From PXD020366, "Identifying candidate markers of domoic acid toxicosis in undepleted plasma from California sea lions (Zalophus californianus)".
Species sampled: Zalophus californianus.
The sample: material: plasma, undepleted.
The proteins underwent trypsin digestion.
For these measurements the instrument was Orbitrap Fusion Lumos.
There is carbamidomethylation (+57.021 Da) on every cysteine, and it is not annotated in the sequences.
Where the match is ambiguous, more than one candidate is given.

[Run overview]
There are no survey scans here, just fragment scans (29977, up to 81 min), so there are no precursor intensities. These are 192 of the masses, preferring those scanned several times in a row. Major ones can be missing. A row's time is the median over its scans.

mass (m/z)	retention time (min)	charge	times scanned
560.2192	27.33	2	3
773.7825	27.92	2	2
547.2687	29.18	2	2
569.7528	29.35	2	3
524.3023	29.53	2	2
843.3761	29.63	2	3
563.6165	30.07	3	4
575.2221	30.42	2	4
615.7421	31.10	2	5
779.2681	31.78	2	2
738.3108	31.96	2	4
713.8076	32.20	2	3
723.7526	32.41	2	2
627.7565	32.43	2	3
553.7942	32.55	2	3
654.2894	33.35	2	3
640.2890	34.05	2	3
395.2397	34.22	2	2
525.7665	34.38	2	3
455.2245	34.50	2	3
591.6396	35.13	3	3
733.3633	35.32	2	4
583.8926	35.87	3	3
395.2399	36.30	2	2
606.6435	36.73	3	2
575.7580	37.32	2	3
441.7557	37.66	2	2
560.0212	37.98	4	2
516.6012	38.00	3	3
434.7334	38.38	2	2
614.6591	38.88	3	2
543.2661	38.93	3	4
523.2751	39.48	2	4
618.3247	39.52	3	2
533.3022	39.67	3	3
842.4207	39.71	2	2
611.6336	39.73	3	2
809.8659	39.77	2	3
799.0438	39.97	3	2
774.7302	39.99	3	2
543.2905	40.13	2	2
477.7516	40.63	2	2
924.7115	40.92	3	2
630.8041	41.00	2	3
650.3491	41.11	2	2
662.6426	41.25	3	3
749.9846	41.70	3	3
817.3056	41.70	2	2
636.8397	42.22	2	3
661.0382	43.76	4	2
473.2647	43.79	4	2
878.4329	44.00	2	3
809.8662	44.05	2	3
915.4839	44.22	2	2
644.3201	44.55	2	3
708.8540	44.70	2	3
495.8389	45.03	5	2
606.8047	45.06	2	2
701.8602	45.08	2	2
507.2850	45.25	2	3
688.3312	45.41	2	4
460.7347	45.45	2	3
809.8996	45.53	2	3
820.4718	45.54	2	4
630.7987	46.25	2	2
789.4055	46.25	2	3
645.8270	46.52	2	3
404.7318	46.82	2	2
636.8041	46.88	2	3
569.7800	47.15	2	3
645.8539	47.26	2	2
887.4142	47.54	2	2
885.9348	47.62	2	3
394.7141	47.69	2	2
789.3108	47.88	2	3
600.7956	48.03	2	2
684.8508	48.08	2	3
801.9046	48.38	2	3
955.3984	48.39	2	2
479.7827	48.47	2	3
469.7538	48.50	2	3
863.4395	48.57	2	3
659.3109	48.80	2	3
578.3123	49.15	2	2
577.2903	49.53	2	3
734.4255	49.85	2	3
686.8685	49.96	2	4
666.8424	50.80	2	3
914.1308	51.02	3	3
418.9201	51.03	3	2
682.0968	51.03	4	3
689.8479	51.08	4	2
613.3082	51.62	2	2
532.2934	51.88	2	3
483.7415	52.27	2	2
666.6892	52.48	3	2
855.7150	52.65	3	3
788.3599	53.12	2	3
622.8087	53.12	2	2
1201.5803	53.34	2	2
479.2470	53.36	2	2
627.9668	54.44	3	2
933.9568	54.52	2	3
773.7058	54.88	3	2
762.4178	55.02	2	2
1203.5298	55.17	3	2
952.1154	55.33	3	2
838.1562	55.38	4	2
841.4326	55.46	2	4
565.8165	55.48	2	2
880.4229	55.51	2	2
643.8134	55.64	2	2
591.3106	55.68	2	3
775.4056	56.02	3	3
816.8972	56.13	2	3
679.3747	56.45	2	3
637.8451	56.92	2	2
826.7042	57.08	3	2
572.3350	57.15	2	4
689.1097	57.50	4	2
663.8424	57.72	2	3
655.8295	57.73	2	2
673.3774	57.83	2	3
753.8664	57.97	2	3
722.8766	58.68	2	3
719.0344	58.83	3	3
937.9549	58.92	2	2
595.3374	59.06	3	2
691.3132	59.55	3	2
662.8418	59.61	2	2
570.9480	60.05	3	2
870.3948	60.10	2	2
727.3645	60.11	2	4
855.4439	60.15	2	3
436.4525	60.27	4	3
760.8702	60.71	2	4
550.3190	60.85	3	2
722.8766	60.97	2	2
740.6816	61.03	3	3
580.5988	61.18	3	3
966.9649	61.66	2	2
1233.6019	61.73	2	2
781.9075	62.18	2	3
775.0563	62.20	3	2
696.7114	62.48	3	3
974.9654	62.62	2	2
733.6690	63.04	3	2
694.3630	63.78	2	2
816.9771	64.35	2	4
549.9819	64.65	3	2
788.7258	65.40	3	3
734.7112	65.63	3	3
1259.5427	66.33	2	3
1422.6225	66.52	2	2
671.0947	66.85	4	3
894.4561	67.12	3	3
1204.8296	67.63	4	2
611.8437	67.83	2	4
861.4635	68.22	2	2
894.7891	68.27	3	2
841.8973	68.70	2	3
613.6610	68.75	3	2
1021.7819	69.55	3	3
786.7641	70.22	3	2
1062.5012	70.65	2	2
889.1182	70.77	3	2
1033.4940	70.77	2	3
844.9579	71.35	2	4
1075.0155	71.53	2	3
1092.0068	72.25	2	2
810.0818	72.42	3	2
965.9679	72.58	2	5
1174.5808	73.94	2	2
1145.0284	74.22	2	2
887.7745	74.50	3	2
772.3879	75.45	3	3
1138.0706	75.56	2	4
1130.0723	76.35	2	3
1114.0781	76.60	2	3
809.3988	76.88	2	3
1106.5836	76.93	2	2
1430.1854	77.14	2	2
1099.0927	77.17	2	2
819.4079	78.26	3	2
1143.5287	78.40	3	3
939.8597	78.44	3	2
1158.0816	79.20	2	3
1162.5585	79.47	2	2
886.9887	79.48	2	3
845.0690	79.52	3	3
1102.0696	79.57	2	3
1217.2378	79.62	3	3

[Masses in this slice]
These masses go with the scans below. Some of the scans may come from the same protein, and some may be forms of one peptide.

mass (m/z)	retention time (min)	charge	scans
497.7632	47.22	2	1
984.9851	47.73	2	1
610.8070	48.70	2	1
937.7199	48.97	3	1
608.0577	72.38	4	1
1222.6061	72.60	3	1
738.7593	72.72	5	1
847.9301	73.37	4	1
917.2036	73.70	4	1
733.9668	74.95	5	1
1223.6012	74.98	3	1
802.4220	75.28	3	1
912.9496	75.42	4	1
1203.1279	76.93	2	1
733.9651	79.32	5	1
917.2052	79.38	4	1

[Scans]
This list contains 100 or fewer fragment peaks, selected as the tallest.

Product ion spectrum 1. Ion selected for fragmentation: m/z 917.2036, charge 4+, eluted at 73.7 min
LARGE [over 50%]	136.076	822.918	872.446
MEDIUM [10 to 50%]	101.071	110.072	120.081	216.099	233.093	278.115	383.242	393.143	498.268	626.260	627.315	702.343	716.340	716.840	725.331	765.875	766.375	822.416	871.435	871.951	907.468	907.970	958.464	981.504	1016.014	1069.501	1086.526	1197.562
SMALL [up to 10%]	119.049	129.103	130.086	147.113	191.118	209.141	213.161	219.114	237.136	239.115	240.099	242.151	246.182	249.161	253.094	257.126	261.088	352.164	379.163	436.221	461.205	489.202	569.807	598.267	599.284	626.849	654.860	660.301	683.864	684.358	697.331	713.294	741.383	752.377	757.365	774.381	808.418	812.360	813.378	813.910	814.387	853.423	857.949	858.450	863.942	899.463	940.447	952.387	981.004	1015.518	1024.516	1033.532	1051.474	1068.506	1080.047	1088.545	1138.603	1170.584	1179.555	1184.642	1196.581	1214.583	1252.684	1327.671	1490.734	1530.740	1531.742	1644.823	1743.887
What each peak is: 101.07: imm(Q), 110.07: imm(H), 120.08: imm(F), 129.10: y1-H2O, 130.09: y1-NH3, 136.08: imm(Y), 147.11: y1, 191.12: internal-AF-CO, 209.14: internal-HV-CO, 213.16: internal-LV, 216.10: internal-SQ, 219.11: internal-AF, 237.14: internal-HV, 242.15: internal-LQ, 246.18: y2, 253.09: internal-DH, 257.13: internal-QQ, 261.09: b2-NH3, 278.12: b2, 352.16: internal-DHV, 379.16: internal-SQY, 383.24: y3, 393.14: b3, 436.22: y7++, 461.21: internal-SPFE, 489.20: b4-NH3, 498.27: y4, 599.28: y10-NH3++, 626.26: internal-PFEDH, 627.32: y5, 716.34: b12++, 716.84: b12++ isotope, 725.33: internal-PFEDHV, 765.88: b13++, 766.38: b13++ isotope, 774.38: y6, 813.91: b14-NH3++, 822.42: b14++, 822.92: b14++ isotope, 853.42: y14++, 871.44: y7, 871.95: b15++, 907.47: b16++, 907.97: b16++ isotope, 958.46: y8, 981.00: b17++, 981.50: b17++ isotope, 1015.52: b18-H2O++, 1016.01: b18-NH3++, 1024.52: b18++, 1069.50: y9-NH3, 1086.53: y9, 1088.55: b19++, 1196.58: y10-H2O, 1197.56: y10-NH3, 1214.58: y10, 1327.67: y11, 1490.73: y12, 1530.74: b13, 1531.74: b13 isotope
Peptide candidates: {"YNDLGEEHFRGLVLVAFSQYLQQSPFEDHVK": 0.99}
Protein: Albumin (ALB, A0A6J2DJK1)

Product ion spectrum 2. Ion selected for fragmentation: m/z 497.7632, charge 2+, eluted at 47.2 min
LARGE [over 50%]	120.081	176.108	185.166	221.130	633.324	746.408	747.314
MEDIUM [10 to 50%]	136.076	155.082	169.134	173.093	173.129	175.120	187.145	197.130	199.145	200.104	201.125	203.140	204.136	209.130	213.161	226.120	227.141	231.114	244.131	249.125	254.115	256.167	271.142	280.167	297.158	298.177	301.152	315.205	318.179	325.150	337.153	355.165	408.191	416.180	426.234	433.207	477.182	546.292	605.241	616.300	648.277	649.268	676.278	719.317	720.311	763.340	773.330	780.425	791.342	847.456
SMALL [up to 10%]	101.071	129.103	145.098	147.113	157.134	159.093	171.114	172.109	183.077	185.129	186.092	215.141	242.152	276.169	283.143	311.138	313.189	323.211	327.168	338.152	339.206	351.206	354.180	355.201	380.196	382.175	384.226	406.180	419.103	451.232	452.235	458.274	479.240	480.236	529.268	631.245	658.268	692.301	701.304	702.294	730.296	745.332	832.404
What each peak is: -
Peptide candidates: none found

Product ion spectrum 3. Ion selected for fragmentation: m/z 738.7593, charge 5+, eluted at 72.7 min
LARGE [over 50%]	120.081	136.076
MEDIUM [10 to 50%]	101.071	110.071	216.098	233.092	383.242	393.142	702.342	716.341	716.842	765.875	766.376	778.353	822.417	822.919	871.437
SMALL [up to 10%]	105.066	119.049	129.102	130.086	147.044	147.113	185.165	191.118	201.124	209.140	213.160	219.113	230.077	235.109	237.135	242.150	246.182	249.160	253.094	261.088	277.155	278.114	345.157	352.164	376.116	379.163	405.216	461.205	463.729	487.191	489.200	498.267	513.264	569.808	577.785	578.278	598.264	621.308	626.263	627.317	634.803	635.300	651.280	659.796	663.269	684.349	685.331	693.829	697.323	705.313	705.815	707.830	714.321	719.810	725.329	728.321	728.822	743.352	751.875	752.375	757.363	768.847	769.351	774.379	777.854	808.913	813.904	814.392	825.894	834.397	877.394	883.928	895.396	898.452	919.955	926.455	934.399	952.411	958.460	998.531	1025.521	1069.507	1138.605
What each peak is: 101.07: imm(Q), 110.07: imm(H), 120.08: imm(F), 129.10: y1-H2O, 130.09: y1-NH3, 136.08: imm(Y), 147.11: y1, 185.17: internal-LV-CO, 191.12: internal-AF-CO, 209.14: internal-HV-CO, 213.16: internal-LV, 216.10: internal-SQ, 219.11: internal-AF, 230.08: internal-ND, 235.11: internal-FS, 237.14: internal-HV, 242.15: internal-LQ, 246.18: y2, 249.16: internal-YL-CO, 253.09: internal-DH, 261.09: b2-NH3, 277.16: internal-YL, 278.11: b2, 352.16: internal-DHV, 376.12: b3-NH3, 379.16: internal-SQY, 383.24: y3, 393.14: b3, 405.22: internal-QYL, 461.21: internal-SPFE, 489.20: b4-NH3, 498.27: y4, 626.26: internal-PFEDH, 627.32: y5, 663.27: b11-NH3++, 719.81: b12-NH3++, 725.33: internal-PFEDHV, 728.32: b12++, 728.82: b12++ isotope, 757.36: y6-NH3, 768.85: b13-H2O++, 769.35: b13-NH3++, 774.38: y6, 777.85: b13++, 778.35: b13++ isotope, 825.89: b14-NH3++, 834.40: b14++, 871.44: y7, 883.93: b15++, 958.46: y8, 1069.51: y9-NH3
Peptide candidates: {"YNDLGEEHFRGLVLVAFSQYLQQSPFEDHVK + an aluminium ion in place of three protons (+23.958 Da) (site open)": 0.40}
Protein: Albumin (ALB, A0A6J2DJK1), if the peptide is right

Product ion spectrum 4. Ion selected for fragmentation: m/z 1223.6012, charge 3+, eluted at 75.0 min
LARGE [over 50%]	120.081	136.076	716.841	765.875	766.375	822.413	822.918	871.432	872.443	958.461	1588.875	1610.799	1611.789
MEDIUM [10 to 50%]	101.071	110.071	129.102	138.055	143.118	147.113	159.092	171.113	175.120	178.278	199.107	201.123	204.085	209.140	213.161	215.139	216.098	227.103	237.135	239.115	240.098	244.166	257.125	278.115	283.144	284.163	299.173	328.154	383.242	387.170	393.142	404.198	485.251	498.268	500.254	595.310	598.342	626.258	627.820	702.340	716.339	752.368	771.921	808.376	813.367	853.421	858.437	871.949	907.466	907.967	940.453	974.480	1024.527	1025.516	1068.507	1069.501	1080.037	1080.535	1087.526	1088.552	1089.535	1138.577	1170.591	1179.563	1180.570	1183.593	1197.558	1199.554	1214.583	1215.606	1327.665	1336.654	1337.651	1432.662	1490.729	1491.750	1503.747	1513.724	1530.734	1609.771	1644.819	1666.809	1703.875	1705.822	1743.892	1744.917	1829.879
What each peak is: 101.07: imm(Q), 110.07: imm(H), 120.08: imm(F), 129.10: y1-H2O, 136.08: imm(Y), 147.11: y1, 278.12: b2, 383.24: y3, 393.14: b3, 498.27: y4, 626.26: internal-PFEDH, 716.34: b12++, 716.84: b12++ isotope, 765.88: b13++, 766.38: b13++ isotope, 822.41: b14++, 822.92: b14++ isotope, 853.42: y14++, 871.43: y7, 871.95: b15++, 872.44: b15++ isotope, 907.47: b16++, 907.97: b16++ isotope, 940.45: y8-H2O, 958.46: y8, 1024.53: b18++, 1068.51: y9-H2O, 1069.50: y9-NH3, 1080.04: b19-NH3++, 1080.54: b19-NH3++ isotope, 1088.55: b19++, 1197.56: y10-NH3, 1214.58: y10, 1327.67: y11, 1490.73: y12, 1513.72: b13-NH3, 1530.73: b13, 1705.82: y14
Peptide candidates: {"YNDLGEEHFRGLVLVAFSQYLQQSPFEDHVK isolated at M+3": 0.85}
Protein: Albumin (ALB, A0A6J2DJK1)

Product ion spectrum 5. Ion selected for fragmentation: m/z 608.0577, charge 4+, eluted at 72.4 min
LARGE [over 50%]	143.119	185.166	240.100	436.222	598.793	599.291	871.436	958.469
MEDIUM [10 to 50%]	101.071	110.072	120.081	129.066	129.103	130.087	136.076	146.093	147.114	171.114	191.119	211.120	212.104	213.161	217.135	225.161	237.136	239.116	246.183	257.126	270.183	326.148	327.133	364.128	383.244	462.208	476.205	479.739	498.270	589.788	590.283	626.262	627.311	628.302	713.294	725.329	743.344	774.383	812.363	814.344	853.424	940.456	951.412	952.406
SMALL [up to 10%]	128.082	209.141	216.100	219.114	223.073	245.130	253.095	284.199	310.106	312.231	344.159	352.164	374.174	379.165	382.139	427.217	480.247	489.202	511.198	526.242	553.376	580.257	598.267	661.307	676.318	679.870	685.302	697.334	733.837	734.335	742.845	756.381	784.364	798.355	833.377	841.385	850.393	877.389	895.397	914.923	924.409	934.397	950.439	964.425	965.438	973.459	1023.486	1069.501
What each peak is: -
Peptide candidates: unassigned

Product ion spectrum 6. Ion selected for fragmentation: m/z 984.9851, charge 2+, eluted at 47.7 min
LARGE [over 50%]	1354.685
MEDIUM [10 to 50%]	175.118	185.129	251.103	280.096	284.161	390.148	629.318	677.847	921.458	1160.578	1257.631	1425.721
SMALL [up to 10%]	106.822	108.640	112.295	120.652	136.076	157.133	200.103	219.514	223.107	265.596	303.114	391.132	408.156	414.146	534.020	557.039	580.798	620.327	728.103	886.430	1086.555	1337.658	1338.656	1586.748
What each peak is: 157.13: a2, 175.12: y1, 185.13: b2, 200.10: internal-AQ, 390.15: internal-ASAC, 580.80: y11++, 629.32: y12++, 677.85: y13++, 921.46: y8, 1160.58: y11, 1257.63: y12, 1337.66: y13-NH3, 1338.66: y13-NH3 isotope, 1354.69: y13, 1425.72: y14
Peptide candidates: {"ALAQCAPPPAASACSELVR": 0.90}
Protein: Insulin-like growth factor-binding protein 3 (IGFBP3, A0A6J2BHN3)

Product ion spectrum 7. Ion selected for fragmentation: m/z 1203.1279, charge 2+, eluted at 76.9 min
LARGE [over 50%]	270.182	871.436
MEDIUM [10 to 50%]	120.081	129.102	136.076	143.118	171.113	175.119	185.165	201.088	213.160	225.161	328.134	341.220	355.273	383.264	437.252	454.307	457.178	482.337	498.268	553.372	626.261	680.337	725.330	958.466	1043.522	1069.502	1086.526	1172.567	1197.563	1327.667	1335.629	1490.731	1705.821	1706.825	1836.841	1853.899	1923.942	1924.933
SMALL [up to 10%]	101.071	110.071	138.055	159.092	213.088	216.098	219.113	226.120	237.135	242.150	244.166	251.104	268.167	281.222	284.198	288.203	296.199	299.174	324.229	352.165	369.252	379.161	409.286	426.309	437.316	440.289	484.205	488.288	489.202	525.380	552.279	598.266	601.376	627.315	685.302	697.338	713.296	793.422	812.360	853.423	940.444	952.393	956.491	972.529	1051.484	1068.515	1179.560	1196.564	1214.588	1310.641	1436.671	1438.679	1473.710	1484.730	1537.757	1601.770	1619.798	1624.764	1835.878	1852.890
Compared with scan 1, this peptide measures about 1260.54 Da lighter. The peaks in common include that scan's y5, y7, y8, y9, y10, y11, y12 and y14++.
What each peak is: 101.07: imm(Q), 110.07: imm(H), 120.08: imm(F), 129.10: y1-H2O, 136.08: imm(Y), 143.12: a2, 171.11: b2, 185.17: internal-LV-CO, 213.16: internal-LV, 216.10: internal-SQ, 219.11: internal-AF, 237.14: internal-HV, 242.15: internal-LQ, 270.18: b3, 284.20: internal-LVA, 352.17: internal-DHV, 355.27: a4, 379.16: internal-SQY, 383.26: b4, 482.34: b5, 489.20: internal-PFED, 498.27: y4, 525.38: a6, 553.37: b6, 626.26: internal-PFEDH, 627.32: y5, 725.33: internal-PFEDHV, 853.42: y14++, 871.44: y7, 940.44: y8-H2O, 958.47: y8, 1068.52: y9-H2O, 1069.50: y9-NH3, 1086.53: y9, 1196.56: y10-H2O, 1197.56: y10-NH3, 1214.59: y10, 1310.64: y11-NH3, 1327.67: y11, 1473.71: y12-NH3, 1490.73: y12, 1601.77: y13-NH3, 1705.82: y14, 1706.83: y14 isotope, 1835.88: y15-NH3, 1852.89: y15, 1853.90: y15 isotope, 1923.94: y16, 1924.93: y16 isotope
Peptide candidates: {"GLVLVAFSQYLQQSPFEDHVK": 0.99}
Protein: Albumin (ALB, A0A6J2DJK1)

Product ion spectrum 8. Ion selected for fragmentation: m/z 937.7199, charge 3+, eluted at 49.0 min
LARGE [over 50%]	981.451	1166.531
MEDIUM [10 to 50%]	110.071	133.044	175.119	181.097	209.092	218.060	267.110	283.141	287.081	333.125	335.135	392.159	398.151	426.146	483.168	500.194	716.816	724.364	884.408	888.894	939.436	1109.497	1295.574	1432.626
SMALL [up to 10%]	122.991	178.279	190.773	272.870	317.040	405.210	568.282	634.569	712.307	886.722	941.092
What each peak is: 110.07: imm(H), 133.04: imm(C(cam)), 175.12: y1, 209.09: b2-H2O, 218.06: internal-GC, 267.11: internal-HE, 283.14: internal-GQP, 333.13: internal-TCA, 405.21: y3, 426.15: b4-H2O, 483.17: b5-H2O, 568.28: y4, 716.82: y12++, 724.36: y6, 884.41: y7, 888.89: y15++, 981.45: y8, 1109.50: y9, 1166.53: y10, 1295.57: y11, 1432.63: y12
Peptide candidates: {"EPGCGCCLTCALHEGQPCGVYTER": 0.90}
Protein: Insulin-like growth factor-binding protein 3 (IGFBP3, A0A6J2BHN3)

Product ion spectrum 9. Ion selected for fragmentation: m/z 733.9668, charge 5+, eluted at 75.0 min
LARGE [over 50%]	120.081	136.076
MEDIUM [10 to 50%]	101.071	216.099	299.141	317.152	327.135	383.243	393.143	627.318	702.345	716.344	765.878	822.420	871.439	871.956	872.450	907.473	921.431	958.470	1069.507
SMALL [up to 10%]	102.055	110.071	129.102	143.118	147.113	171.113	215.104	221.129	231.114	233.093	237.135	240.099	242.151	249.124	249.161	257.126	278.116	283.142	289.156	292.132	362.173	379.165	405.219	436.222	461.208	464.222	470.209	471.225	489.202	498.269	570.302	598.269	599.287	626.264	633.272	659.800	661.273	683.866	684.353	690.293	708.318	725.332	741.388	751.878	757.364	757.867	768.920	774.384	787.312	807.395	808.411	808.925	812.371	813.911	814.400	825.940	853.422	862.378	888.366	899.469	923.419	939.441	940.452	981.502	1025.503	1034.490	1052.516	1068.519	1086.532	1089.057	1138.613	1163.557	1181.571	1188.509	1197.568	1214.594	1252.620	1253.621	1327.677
The same neutral mass as scan 1, at another charge. Shared peaks include scan 1's y6, y7, y7++, y8, y9, y10, y11 and y14++.
What each peak is: 101.07: imm(Q), 102.06: imm(E), 110.07: imm(H), 120.08: imm(F), 129.10: y1-H2O, 136.08: imm(Y), 143.12: internal-LG-CO, 147.11: y1, 171.11: internal-LG, 216.10: internal-SQ, 237.14: internal-HV, 242.15: internal-LQ, 257.13: internal-QQ, 278.12: b2, 292.13: internal-QY, 379.17: internal-SQY, 383.24: y3, 393.14: b3, 405.22: internal-QYL, 436.22: y7++, 461.21: internal-SPFE, 471.23: y8-NH3++, 489.20: b4-NH3, 498.27: y4, 599.29: y10-NH3++, 626.26: internal-PFEDH, 627.32: y5, 659.80: b11++, 716.34: b12++, 725.33: internal-PFEDHV, 757.36: y6-NH3, 765.88: b13++, 774.38: y6, 813.91: b14-NH3++, 822.42: b14++, 853.42: y14++, 871.44: y7, 871.96: b15++, 872.45: b15++ isotope, 907.47: b16++, 940.45: y8-H2O, 958.47: y8, 1068.52: y9-H2O, 1069.51: y9-NH3, 1086.53: y9, 1197.57: y10-NH3, 1214.59: y10, 1327.68: y11
Peptide candidates: {"YNDLGEEHFRGLVLVAFSQYLQQSPFEDHVK": 0.99}
Protein: Albumin (ALB, A0A6J2DJK1)

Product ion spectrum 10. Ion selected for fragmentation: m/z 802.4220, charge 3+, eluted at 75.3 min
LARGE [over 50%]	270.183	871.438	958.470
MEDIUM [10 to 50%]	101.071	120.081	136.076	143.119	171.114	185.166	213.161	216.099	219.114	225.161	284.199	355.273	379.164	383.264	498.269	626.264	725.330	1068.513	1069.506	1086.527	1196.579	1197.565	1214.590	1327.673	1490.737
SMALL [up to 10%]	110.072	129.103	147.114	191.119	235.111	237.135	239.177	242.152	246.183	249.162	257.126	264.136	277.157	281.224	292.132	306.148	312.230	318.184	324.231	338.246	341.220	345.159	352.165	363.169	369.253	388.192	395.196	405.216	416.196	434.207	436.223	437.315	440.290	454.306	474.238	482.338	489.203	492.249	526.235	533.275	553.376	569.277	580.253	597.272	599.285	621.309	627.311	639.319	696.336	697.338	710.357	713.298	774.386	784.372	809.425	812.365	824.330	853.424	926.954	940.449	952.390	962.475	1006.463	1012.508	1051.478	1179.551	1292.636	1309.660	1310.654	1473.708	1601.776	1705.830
Same neutral mass as scan 7, at another charge, but 2 min earlier. Recurring here: that scan's y7, y8, y9, y10, y11, y12, y14 and y14++.
What each peak is: 101.07: imm(Q), 110.07: imm(H), 120.08: imm(F), 129.10: y1-H2O, 136.08: imm(Y), 143.12: a2, 147.11: y1, 171.11: b2, 185.17: internal-LV-CO, 191.12: internal-AF-CO, 213.16: internal-LV, 216.10: internal-SQ, 219.11: internal-AF, 235.11: internal-FS, 237.14: internal-HV, 242.15: internal-LQ, 246.18: y2, 249.16: internal-YL-CO, 257.13: internal-QQ, 264.14: internal-QY-CO, 270.18: b3, 277.16: internal-YL, 284.20: internal-LVA, 292.13: internal-QY, 306.15: internal-AFS, 312.23: internal-VLV, 318.18: internal-VAF, 345.16: internal-FSQ-H2O, 352.17: internal-DHV, 355.27: a4, 363.17: internal-FSQ, 379.16: internal-SQY, 383.26: b4, 405.22: internal-QYL, 434.21: internal-AFSQ, 436.22: y7++, 482.34: b5, 489.20: internal-PFED, 492.25: internal-SQYL, 498.27: y4, 526.24: internal-FSQY, 533.28: internal-QYLQ, 553.38: b6, 599.29: y10-NH3++, 626.26: internal-PFEDH, 627.31: y5, 725.33: internal-PFEDHV, 774.39: y6, 853.42: y14++, 871.44: y7, 926.95: y15++, 940.45: y8-H2O, 958.47: y8, 962.48: y16++, 1068.51: y9-H2O, 1069.51: y9-NH3, 1086.53: y9, 1196.58: y10-H2O, 1197.57: y10-NH3, 1214.59: y10, 1309.66: y11-H2O, 1310.65: y11-NH3, 1327.67: y11, 1473.71: y12-NH3, 1490.74: y12, 1601.78: y13-NH3, 1705.83: y14
Peptide candidates: {"GLVLVAFSQYLQQSPFEDHVK": 0.99}
Protein: Albumin (ALB, A0A6J2DJK1)

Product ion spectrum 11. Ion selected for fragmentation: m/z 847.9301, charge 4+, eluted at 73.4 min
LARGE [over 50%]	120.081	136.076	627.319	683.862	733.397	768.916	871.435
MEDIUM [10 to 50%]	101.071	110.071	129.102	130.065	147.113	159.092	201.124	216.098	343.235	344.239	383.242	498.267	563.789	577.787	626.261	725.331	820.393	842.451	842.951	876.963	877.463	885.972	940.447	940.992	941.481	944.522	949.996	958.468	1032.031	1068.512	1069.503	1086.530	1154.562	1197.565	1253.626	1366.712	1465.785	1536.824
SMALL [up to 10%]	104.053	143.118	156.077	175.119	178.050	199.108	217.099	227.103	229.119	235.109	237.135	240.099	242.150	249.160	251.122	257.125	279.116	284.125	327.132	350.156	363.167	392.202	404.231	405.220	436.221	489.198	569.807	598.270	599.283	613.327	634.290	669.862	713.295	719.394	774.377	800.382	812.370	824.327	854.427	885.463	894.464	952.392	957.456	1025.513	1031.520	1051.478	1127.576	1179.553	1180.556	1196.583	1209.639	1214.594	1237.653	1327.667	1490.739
Relative to scan 1, this peptide measures about 277.09 Da lighter. Recurring here: scan 1's y6, y7, y7++, y8, y9, y10, y11 and y12. Moved by the same mass, divided by the ion's charge: that scan's b12++ to 577.79 (b10++ here), b13 to 1253.63 (b11 here), b14++ to 683.86 (b12++ here), b15++ to 733.40 (b13++ here), b16++ to 768.92 (b14++ here).
What each peak is: 101.07: imm(Q), 110.07: imm(H), 120.08: imm(F), 129.10: y1-H2O, 136.08: imm(Y), 147.11: y1, 201.12: a2, 216.10: internal-SQ, 217.10: internal-FS-H2O, 229.12: b2, 235.11: internal-FS, 237.14: internal-HV, 242.15: internal-LQ, 257.13: internal-QQ, 363.17: internal-FSQ, 383.24: y3, 436.22: y7++, 489.20: internal-PFED, 498.27: y4, 577.79: b10++, 599.28: y10-NH3++, 626.26: internal-PFEDH, 627.32: y5, 683.86: b12++, 725.33: internal-PFEDHV, 733.40: b13++, 768.92: b14++, 774.38: y6, 842.45: b15++, 842.95: b15++ isotope, 871.44: y7, 876.96: b16-H2O++, 877.46: b16-NH3++, 885.97: b16++, 940.45: y8-H2O, 940.99: b17-H2O++, 941.48: b17-NH3++, 950.00: b17++, 958.47: y8, 1031.52: b18++, 1032.03: b18++ isotope, 1068.51: y9-H2O, 1069.50: y9-NH3, 1086.53: y9, 1154.56: b10, 1196.58: y10-H2O, 1197.57: y10-NH3, 1214.59: y10, 1253.63: b11, 1327.67: y11, 1366.71: b12, 1465.79: b13, 1490.74: y12, 1536.82: b14
Peptide candidates: {"DLGEEHFRGLVLVAFSQYLQQSPFEDHVK": 0.99}
Protein: Albumin (ALB, A0A6J2DJK1)

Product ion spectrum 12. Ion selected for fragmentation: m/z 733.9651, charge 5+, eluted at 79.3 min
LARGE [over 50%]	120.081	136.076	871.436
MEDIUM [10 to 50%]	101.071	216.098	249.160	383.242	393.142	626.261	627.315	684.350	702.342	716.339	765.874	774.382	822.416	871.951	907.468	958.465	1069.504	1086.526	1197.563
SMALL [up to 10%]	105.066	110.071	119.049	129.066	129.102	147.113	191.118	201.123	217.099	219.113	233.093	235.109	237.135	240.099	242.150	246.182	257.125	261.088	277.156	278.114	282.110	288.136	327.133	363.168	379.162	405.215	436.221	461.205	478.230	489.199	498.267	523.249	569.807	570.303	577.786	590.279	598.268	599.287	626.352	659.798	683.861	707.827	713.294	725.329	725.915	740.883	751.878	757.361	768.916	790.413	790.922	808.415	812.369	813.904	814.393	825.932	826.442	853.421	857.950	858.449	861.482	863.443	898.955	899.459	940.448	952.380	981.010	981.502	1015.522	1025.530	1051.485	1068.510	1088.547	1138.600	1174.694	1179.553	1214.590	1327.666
Same neutral mass as scan 1, at another charge, but 6 min later. Shared peaks include scan 1's y6, y7, y7++, y8, y9, y10, y11 and y14++.
What each peak is: 101.07: imm(Q), 110.07: imm(H), 120.08: imm(F), 129.10: y1-H2O, 136.08: imm(Y), 147.11: y1, 191.12: internal-AF-CO, 216.10: internal-SQ, 217.10: internal-FS-H2O, 219.11: internal-AF, 235.11: internal-FS, 237.14: internal-HV, 242.15: internal-LQ, 246.18: y2, 249.16: internal-YL-CO, 257.13: internal-QQ, 261.09: b2-NH3, 277.16: internal-YL, 278.11: b2, 363.17: internal-FSQ, 379.16: internal-SQY, 383.24: y3, 393.14: b3, 405.22: internal-QYL, 436.22: y7++, 461.21: internal-SPFE, 489.20: b4-NH3, 498.27: y4, 599.29: y10-NH3++, 626.26: internal-PFEDH, 627.32: y5, 659.80: b11++, 707.83: b12-NH3++, 716.34: b12++, 725.33: internal-PFEDHV, 757.36: y6-NH3, 765.87: b13++, 774.38: y6, 813.90: b14-NH3++, 822.42: b14++, 853.42: y14++, 863.44: b15-NH3++, 871.44: y7, 871.95: b15++, 898.96: b16-NH3++, 899.46: b16-NH3++ isotope, 907.47: b16++, 940.45: y8-H2O, 958.47: y8, 981.01: b17++, 1015.52: b18-H2O++, 1068.51: y9-H2O, 1069.50: y9-NH3, 1086.53: y9, 1088.55: b19++, 1197.56: y10-NH3, 1214.59: y10, 1327.67: y11
Peptide candidates: {"YNDLGEEHFRGLVLVAFSQYLQQSPFEDHVK": 0.99}
Protein: Albumin (ALB, A0A6J2DJK1)

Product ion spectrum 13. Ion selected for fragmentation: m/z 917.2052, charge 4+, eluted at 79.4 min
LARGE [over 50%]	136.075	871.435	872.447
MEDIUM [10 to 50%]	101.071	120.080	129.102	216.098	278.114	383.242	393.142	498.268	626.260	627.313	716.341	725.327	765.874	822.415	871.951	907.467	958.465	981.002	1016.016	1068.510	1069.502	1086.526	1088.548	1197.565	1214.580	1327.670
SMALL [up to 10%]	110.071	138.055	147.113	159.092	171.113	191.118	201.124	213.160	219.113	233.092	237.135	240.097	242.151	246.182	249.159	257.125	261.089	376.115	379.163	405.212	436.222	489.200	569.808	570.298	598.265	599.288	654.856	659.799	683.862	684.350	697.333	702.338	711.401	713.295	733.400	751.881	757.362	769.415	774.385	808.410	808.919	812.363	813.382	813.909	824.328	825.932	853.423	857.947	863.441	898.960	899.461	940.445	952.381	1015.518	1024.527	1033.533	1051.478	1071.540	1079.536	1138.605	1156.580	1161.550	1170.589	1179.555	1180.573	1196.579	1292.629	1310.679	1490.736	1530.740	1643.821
Same neutral mass as scan 12, at another charge and at about the same time. Shared peaks include that scan's y6, y7, y7++, y8, y9, y10, y11 and y14++.
What each peak is: 101.07: imm(Q), 110.07: imm(H), 120.08: imm(F), 129.10: y1-H2O, 136.08: imm(Y), 147.11: y1, 171.11: internal-LG, 191.12: internal-AF-CO, 213.16: internal-LV, 216.10: internal-SQ, 219.11: internal-AF, 237.14: internal-HV, 242.15: internal-LQ, 246.18: y2, 257.13: internal-QQ, 261.09: b2-NH3, 278.11: b2, 376.12: b3-NH3, 379.16: internal-SQY, 383.24: y3, 393.14: b3, 405.21: internal-QYL, 436.22: y7++, 489.20: b4-NH3, 498.27: y4, 599.29: y10-NH3++, 626.26: internal-PFEDH, 627.31: y5, 659.80: b11++, 716.34: b12++, 725.33: internal-PFEDHV, 757.36: y6-NH3, 765.87: b13++, 774.39: y6, 813.91: b14-NH3++, 822.42: b14++, 853.42: y14++, 863.44: b15-NH3++, 871.44: y7, 871.95: b15++, 872.45: b15++ isotope, 898.96: b16-NH3++, 899.46: b16-NH3++ isotope, 907.47: b16++, 958.47: y8, 981.00: b17++, 1015.52: b18-H2O++, 1016.02: b18-NH3++, 1024.53: b18++, 1068.51: y9-H2O, 1069.50: y9-NH3, 1079.54: b19-H2O++, 1086.53: y9, 1088.55: b19++, 1196.58: y10-H2O, 1197.57: y10-NH3, 1214.58: y10, 1327.67: y11, 1490.74: y12, 1530.74: b13, 1643.82: b14
Peptide candidates: {"YNDLGEEHFRGLVLVAFSQYLQQSPFEDHVK": 0.99}
Protein: Albumin (ALB, A0A6J2DJK1)

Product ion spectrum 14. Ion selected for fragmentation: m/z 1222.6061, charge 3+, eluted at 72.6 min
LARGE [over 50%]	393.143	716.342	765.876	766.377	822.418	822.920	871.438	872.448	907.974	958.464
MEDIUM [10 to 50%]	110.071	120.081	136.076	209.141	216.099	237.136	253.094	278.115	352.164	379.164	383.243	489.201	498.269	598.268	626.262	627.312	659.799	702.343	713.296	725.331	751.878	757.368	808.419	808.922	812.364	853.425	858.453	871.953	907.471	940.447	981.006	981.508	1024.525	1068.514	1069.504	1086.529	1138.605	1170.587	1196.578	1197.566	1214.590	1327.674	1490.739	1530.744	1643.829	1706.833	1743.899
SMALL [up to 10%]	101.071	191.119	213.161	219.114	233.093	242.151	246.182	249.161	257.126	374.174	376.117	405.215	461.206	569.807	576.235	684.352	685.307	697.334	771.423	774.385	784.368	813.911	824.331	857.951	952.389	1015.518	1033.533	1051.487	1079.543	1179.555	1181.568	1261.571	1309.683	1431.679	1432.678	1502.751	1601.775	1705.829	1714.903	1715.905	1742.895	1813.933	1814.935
The same neutral mass as scan 9, in a different charge state, but 2 min earlier. Recurring here: that scan's y5, y6, y7, y8, y9, y10, y11 and y14++.
What each peak is: 101.07: imm(Q), 110.07: imm(H), 120.08: imm(F), 136.08: imm(Y), 191.12: internal-AF-CO, 209.14: internal-HV-CO, 213.16: internal-LV, 216.10: internal-SQ, 219.11: internal-AF, 237.14: internal-HV, 242.15: internal-LQ, 246.18: y2, 253.09: internal-DH, 257.13: internal-QQ, 278.12: b2, 352.16: internal-DHV, 374.17: internal-PFE, 376.12: b3-NH3, 379.16: internal-SQY, 383.24: y3, 393.14: b3, 405.22: internal-QYL, 461.21: internal-SPFE, 489.20: b4-NH3, 498.27: y4, 626.26: internal-PFEDH, 627.31: y5, 659.80: b11++, 716.34: b12++, 725.33: internal-PFEDHV, 757.37: b13-NH3++, 765.88: b13++, 766.38: b13++ isotope, 774.39: y6, 813.91: b14-NH3++, 822.42: b14++, 822.92: b14++ isotope, 853.43: y14++, 871.44: y7, 871.95: b15++, 907.47: b16++, 907.97: b16++ isotope, 958.46: y8, 981.01: b17++, 981.51: b17++ isotope, 1015.52: b18-H2O++, 1024.53: b18++, 1068.51: y9-H2O, 1069.50: y9-NH3, 1079.54: b19-H2O++, 1086.53: y9, 1196.58: y10-H2O, 1197.57: y10-NH3, 1214.59: y10, 1261.57: b10, 1327.67: y11, 1431.68: b12, 1432.68: b12 isotope, 1490.74: y12, 1502.75: a13, 1530.74: b13, 1601.78: y13-NH3, 1643.83: b14, 1705.83: y14, 1706.83: y14 isotope, 1714.90: a15, 1715.91: a15 isotope, 1742.90: b15, 1743.90: b15 isotope, 1813.93: b16, 1814.94: b16 isotope
Peptide candidates: {"YNDLGEEHFRGLVLVAFSQYLQQSPFEDHVK": 0.99}
Protein: Albumin (ALB, A0A6J2DJK1)

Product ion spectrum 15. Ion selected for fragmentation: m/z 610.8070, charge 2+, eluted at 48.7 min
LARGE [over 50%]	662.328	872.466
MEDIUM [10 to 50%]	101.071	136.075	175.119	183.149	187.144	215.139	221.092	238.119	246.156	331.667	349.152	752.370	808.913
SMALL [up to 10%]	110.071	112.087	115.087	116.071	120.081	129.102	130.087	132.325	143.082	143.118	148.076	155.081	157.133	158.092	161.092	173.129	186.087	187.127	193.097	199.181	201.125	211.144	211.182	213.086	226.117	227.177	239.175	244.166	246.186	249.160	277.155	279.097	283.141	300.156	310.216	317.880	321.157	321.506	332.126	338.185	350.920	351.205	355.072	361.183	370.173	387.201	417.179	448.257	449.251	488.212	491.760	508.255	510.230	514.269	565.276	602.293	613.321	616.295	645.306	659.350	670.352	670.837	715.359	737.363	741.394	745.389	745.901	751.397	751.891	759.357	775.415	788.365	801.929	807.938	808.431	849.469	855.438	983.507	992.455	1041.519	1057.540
What each peak is: 101.07: imm(Q), 112.09: imm(R-NH3), 120.08: imm(F), 136.08: imm(Y), 155.08: internal-PG, 158.09: y1-NH3, 175.12: y1, 183.15: internal-PL-CO, 186.09: internal-GQ, 193.10: a2, 211.14: internal-PL, 221.09: b2, 226.12: internal-QP, 246.16: y2, 283.14: y5++, 321.16: a3, 331.67: y6++, 332.13: b3-NH3, 349.15: b3, 361.18: y3, 417.18: internal-PGFD, 488.21: internal-PGFDA, 491.76: y9-H2O++, 508.26: y4, 565.28: y5, 602.29: parent-NH3++, 645.31: y6-NH3, 662.33: y6, 775.42: y7, 855.44: y8-NH3, 872.47: y8, 983.51: y9-NH3, 1057.54: y10
Peptide candidates: {"YGQPLPGFDAR": 0.99}
Protein: Insulin-like growth factor-binding protein 3 (IGFBP3, A0A6J2BHN3)

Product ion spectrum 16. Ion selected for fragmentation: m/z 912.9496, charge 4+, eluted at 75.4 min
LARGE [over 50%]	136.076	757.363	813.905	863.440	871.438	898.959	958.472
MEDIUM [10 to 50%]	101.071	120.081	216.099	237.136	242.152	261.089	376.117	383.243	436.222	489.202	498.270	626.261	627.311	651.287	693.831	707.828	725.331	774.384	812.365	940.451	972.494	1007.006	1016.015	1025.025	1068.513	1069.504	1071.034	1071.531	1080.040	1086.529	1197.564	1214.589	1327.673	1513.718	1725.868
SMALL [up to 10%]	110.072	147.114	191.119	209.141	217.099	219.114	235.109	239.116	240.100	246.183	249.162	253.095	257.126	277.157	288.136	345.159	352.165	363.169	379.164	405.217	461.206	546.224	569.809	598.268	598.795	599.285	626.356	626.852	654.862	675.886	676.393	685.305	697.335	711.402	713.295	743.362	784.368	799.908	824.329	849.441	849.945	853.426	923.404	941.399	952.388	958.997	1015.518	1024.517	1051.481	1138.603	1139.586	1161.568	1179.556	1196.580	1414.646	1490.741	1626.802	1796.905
Compared with scan 1, this peptide measures about 17.02 Da lighter. The peaks in common include that scan's y7, y7++, y8, y9, y10, y11, y12 and y14++. Moved by the same mass, divided by the ion's charge: that scan's b3 to 376.12, b12++ to 707.83, b13 to 1513.72, b13++ to 757.36, b14++ to 813.91.
What each peak is: 101.07: imm(Q), 110.07: imm(H), 120.08: imm(F), 136.08: imm(Y), 147.11: y1, 191.12: internal-AF-CO, 209.14: internal-HV-CO, 216.10: internal-SQ, 217.10: internal-FS-H2O, 219.11: internal-AF, 235.11: internal-FS, 237.14: internal-HV, 242.15: internal-LQ, 246.18: y2, 249.16: internal-YL-CO, 253.10: internal-DH, 257.13: internal-QQ, 261.09: b2, 277.16: internal-YL, 345.16: internal-FSQ-H2O, 352.17: internal-DHV, 363.17: internal-FSQ, 376.12: b3, 379.16: internal-SQY, 383.24: y3, 405.22: internal-QYL, 436.22: y7++, 461.21: a4, 489.20: b4, 498.27: y4, 546.22: b5, 598.80: y10-H2O++, 599.29: y10-NH3++, 626.26: internal-PFEDH, 627.31: y5, 651.29: b11++, 707.83: b12++, 725.33: internal-PFEDHV, 757.36: b13++, 774.38: y6, 813.91: b14++, 853.43: y14++, 863.44: b15++, 871.44: y7, 898.96: b16++, 940.45: y8-H2O, 958.47: y8, 972.49: b17++, 1007.01: b18-H2O++, 1016.02: b18++, 1068.51: y9-H2O, 1069.50: y9-NH3, 1071.03: b19-H2O++, 1071.53: b19-NH3++, 1080.04: b19++, 1086.53: y9, 1161.57: b20++, 1196.58: y10-H2O, 1197.56: y10-NH3, 1214.59: y10, 1327.67: y11, 1414.65: b12, 1490.74: y12, 1513.72: b13, 1626.80: b14, 1725.87: b15, 1796.91: b16
Peptide candidates: {"YN[-17.0265]DLGEEHFRGLVLVAFSQYLQQSPFEDHVK": 0.70}
Protein: Albumin (ALB, A0A6J2DJK1), if the peptide is right

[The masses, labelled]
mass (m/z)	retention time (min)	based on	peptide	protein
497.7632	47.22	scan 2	unknown	-
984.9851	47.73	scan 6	ALAQCAPPPAASACSELVR	IGFBP3
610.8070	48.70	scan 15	YGQPLPGFDAR	IGFBP3
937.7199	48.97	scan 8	EPGCGCCLTCALHEGQPCGVYTER	IGFBP3
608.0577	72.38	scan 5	unknown	-
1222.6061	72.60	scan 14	YNDLGEEHFRGLVLVAFSQYLQQSPFEDHVK	ALB
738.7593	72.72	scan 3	YNDLGEEHFRGLVLVAFSQYLQQSPFEDHVK and an aluminium ion in place of three protons (+23.958 Da), position not fixed by the fragments (only a guess)	ALB, if the peptide is right
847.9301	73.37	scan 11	DLGEEHFRGLVLVAFSQYLQQSPFEDHVK	ALB
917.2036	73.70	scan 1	YNDLGEEHFRGLVLVAFSQYLQQSPFEDHVK	ALB
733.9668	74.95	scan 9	YNDLGEEHFRGLVLVAFSQYLQQSPFEDHVK	ALB
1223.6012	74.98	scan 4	YNDLGEEHFRGLVLVAFSQYLQQSPFEDHVK isolated at M+3	ALB
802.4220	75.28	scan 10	GLVLVAFSQYLQQSPFEDHVK	ALB
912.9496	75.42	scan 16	YN[-17.0265]DLGEEHFRGLVLVAFSQYLQQSPFEDHVK (uncertain)	ALB, if the peptide is right
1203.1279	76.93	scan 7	GLVLVAFSQYLQQSPFEDHVK	ALB
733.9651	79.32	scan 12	YNDLGEEHFRGLVLVAFSQYLQQSPFEDHVK	ALB
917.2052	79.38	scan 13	YNDLGEEHFRGLVLVAFSQYLQQSPFEDHVK	ALB

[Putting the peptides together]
- Scans 1, 4, 7, 9, 10, 11, 12, 13 and 14: 3 peptides of Albumin (ALB, A0A6J2DJK1). These scans cover residues 35-65 of its 608 residues. Scans 3 and 16 may belong here too.
- Scans 6, 8 and 15: 3 peptides of Insulin-like growth factor-binding protein 3 (IGFBP3, A0A6J2BHN3). These scans cover residues 47-89 and 270-280 of its 293 residues.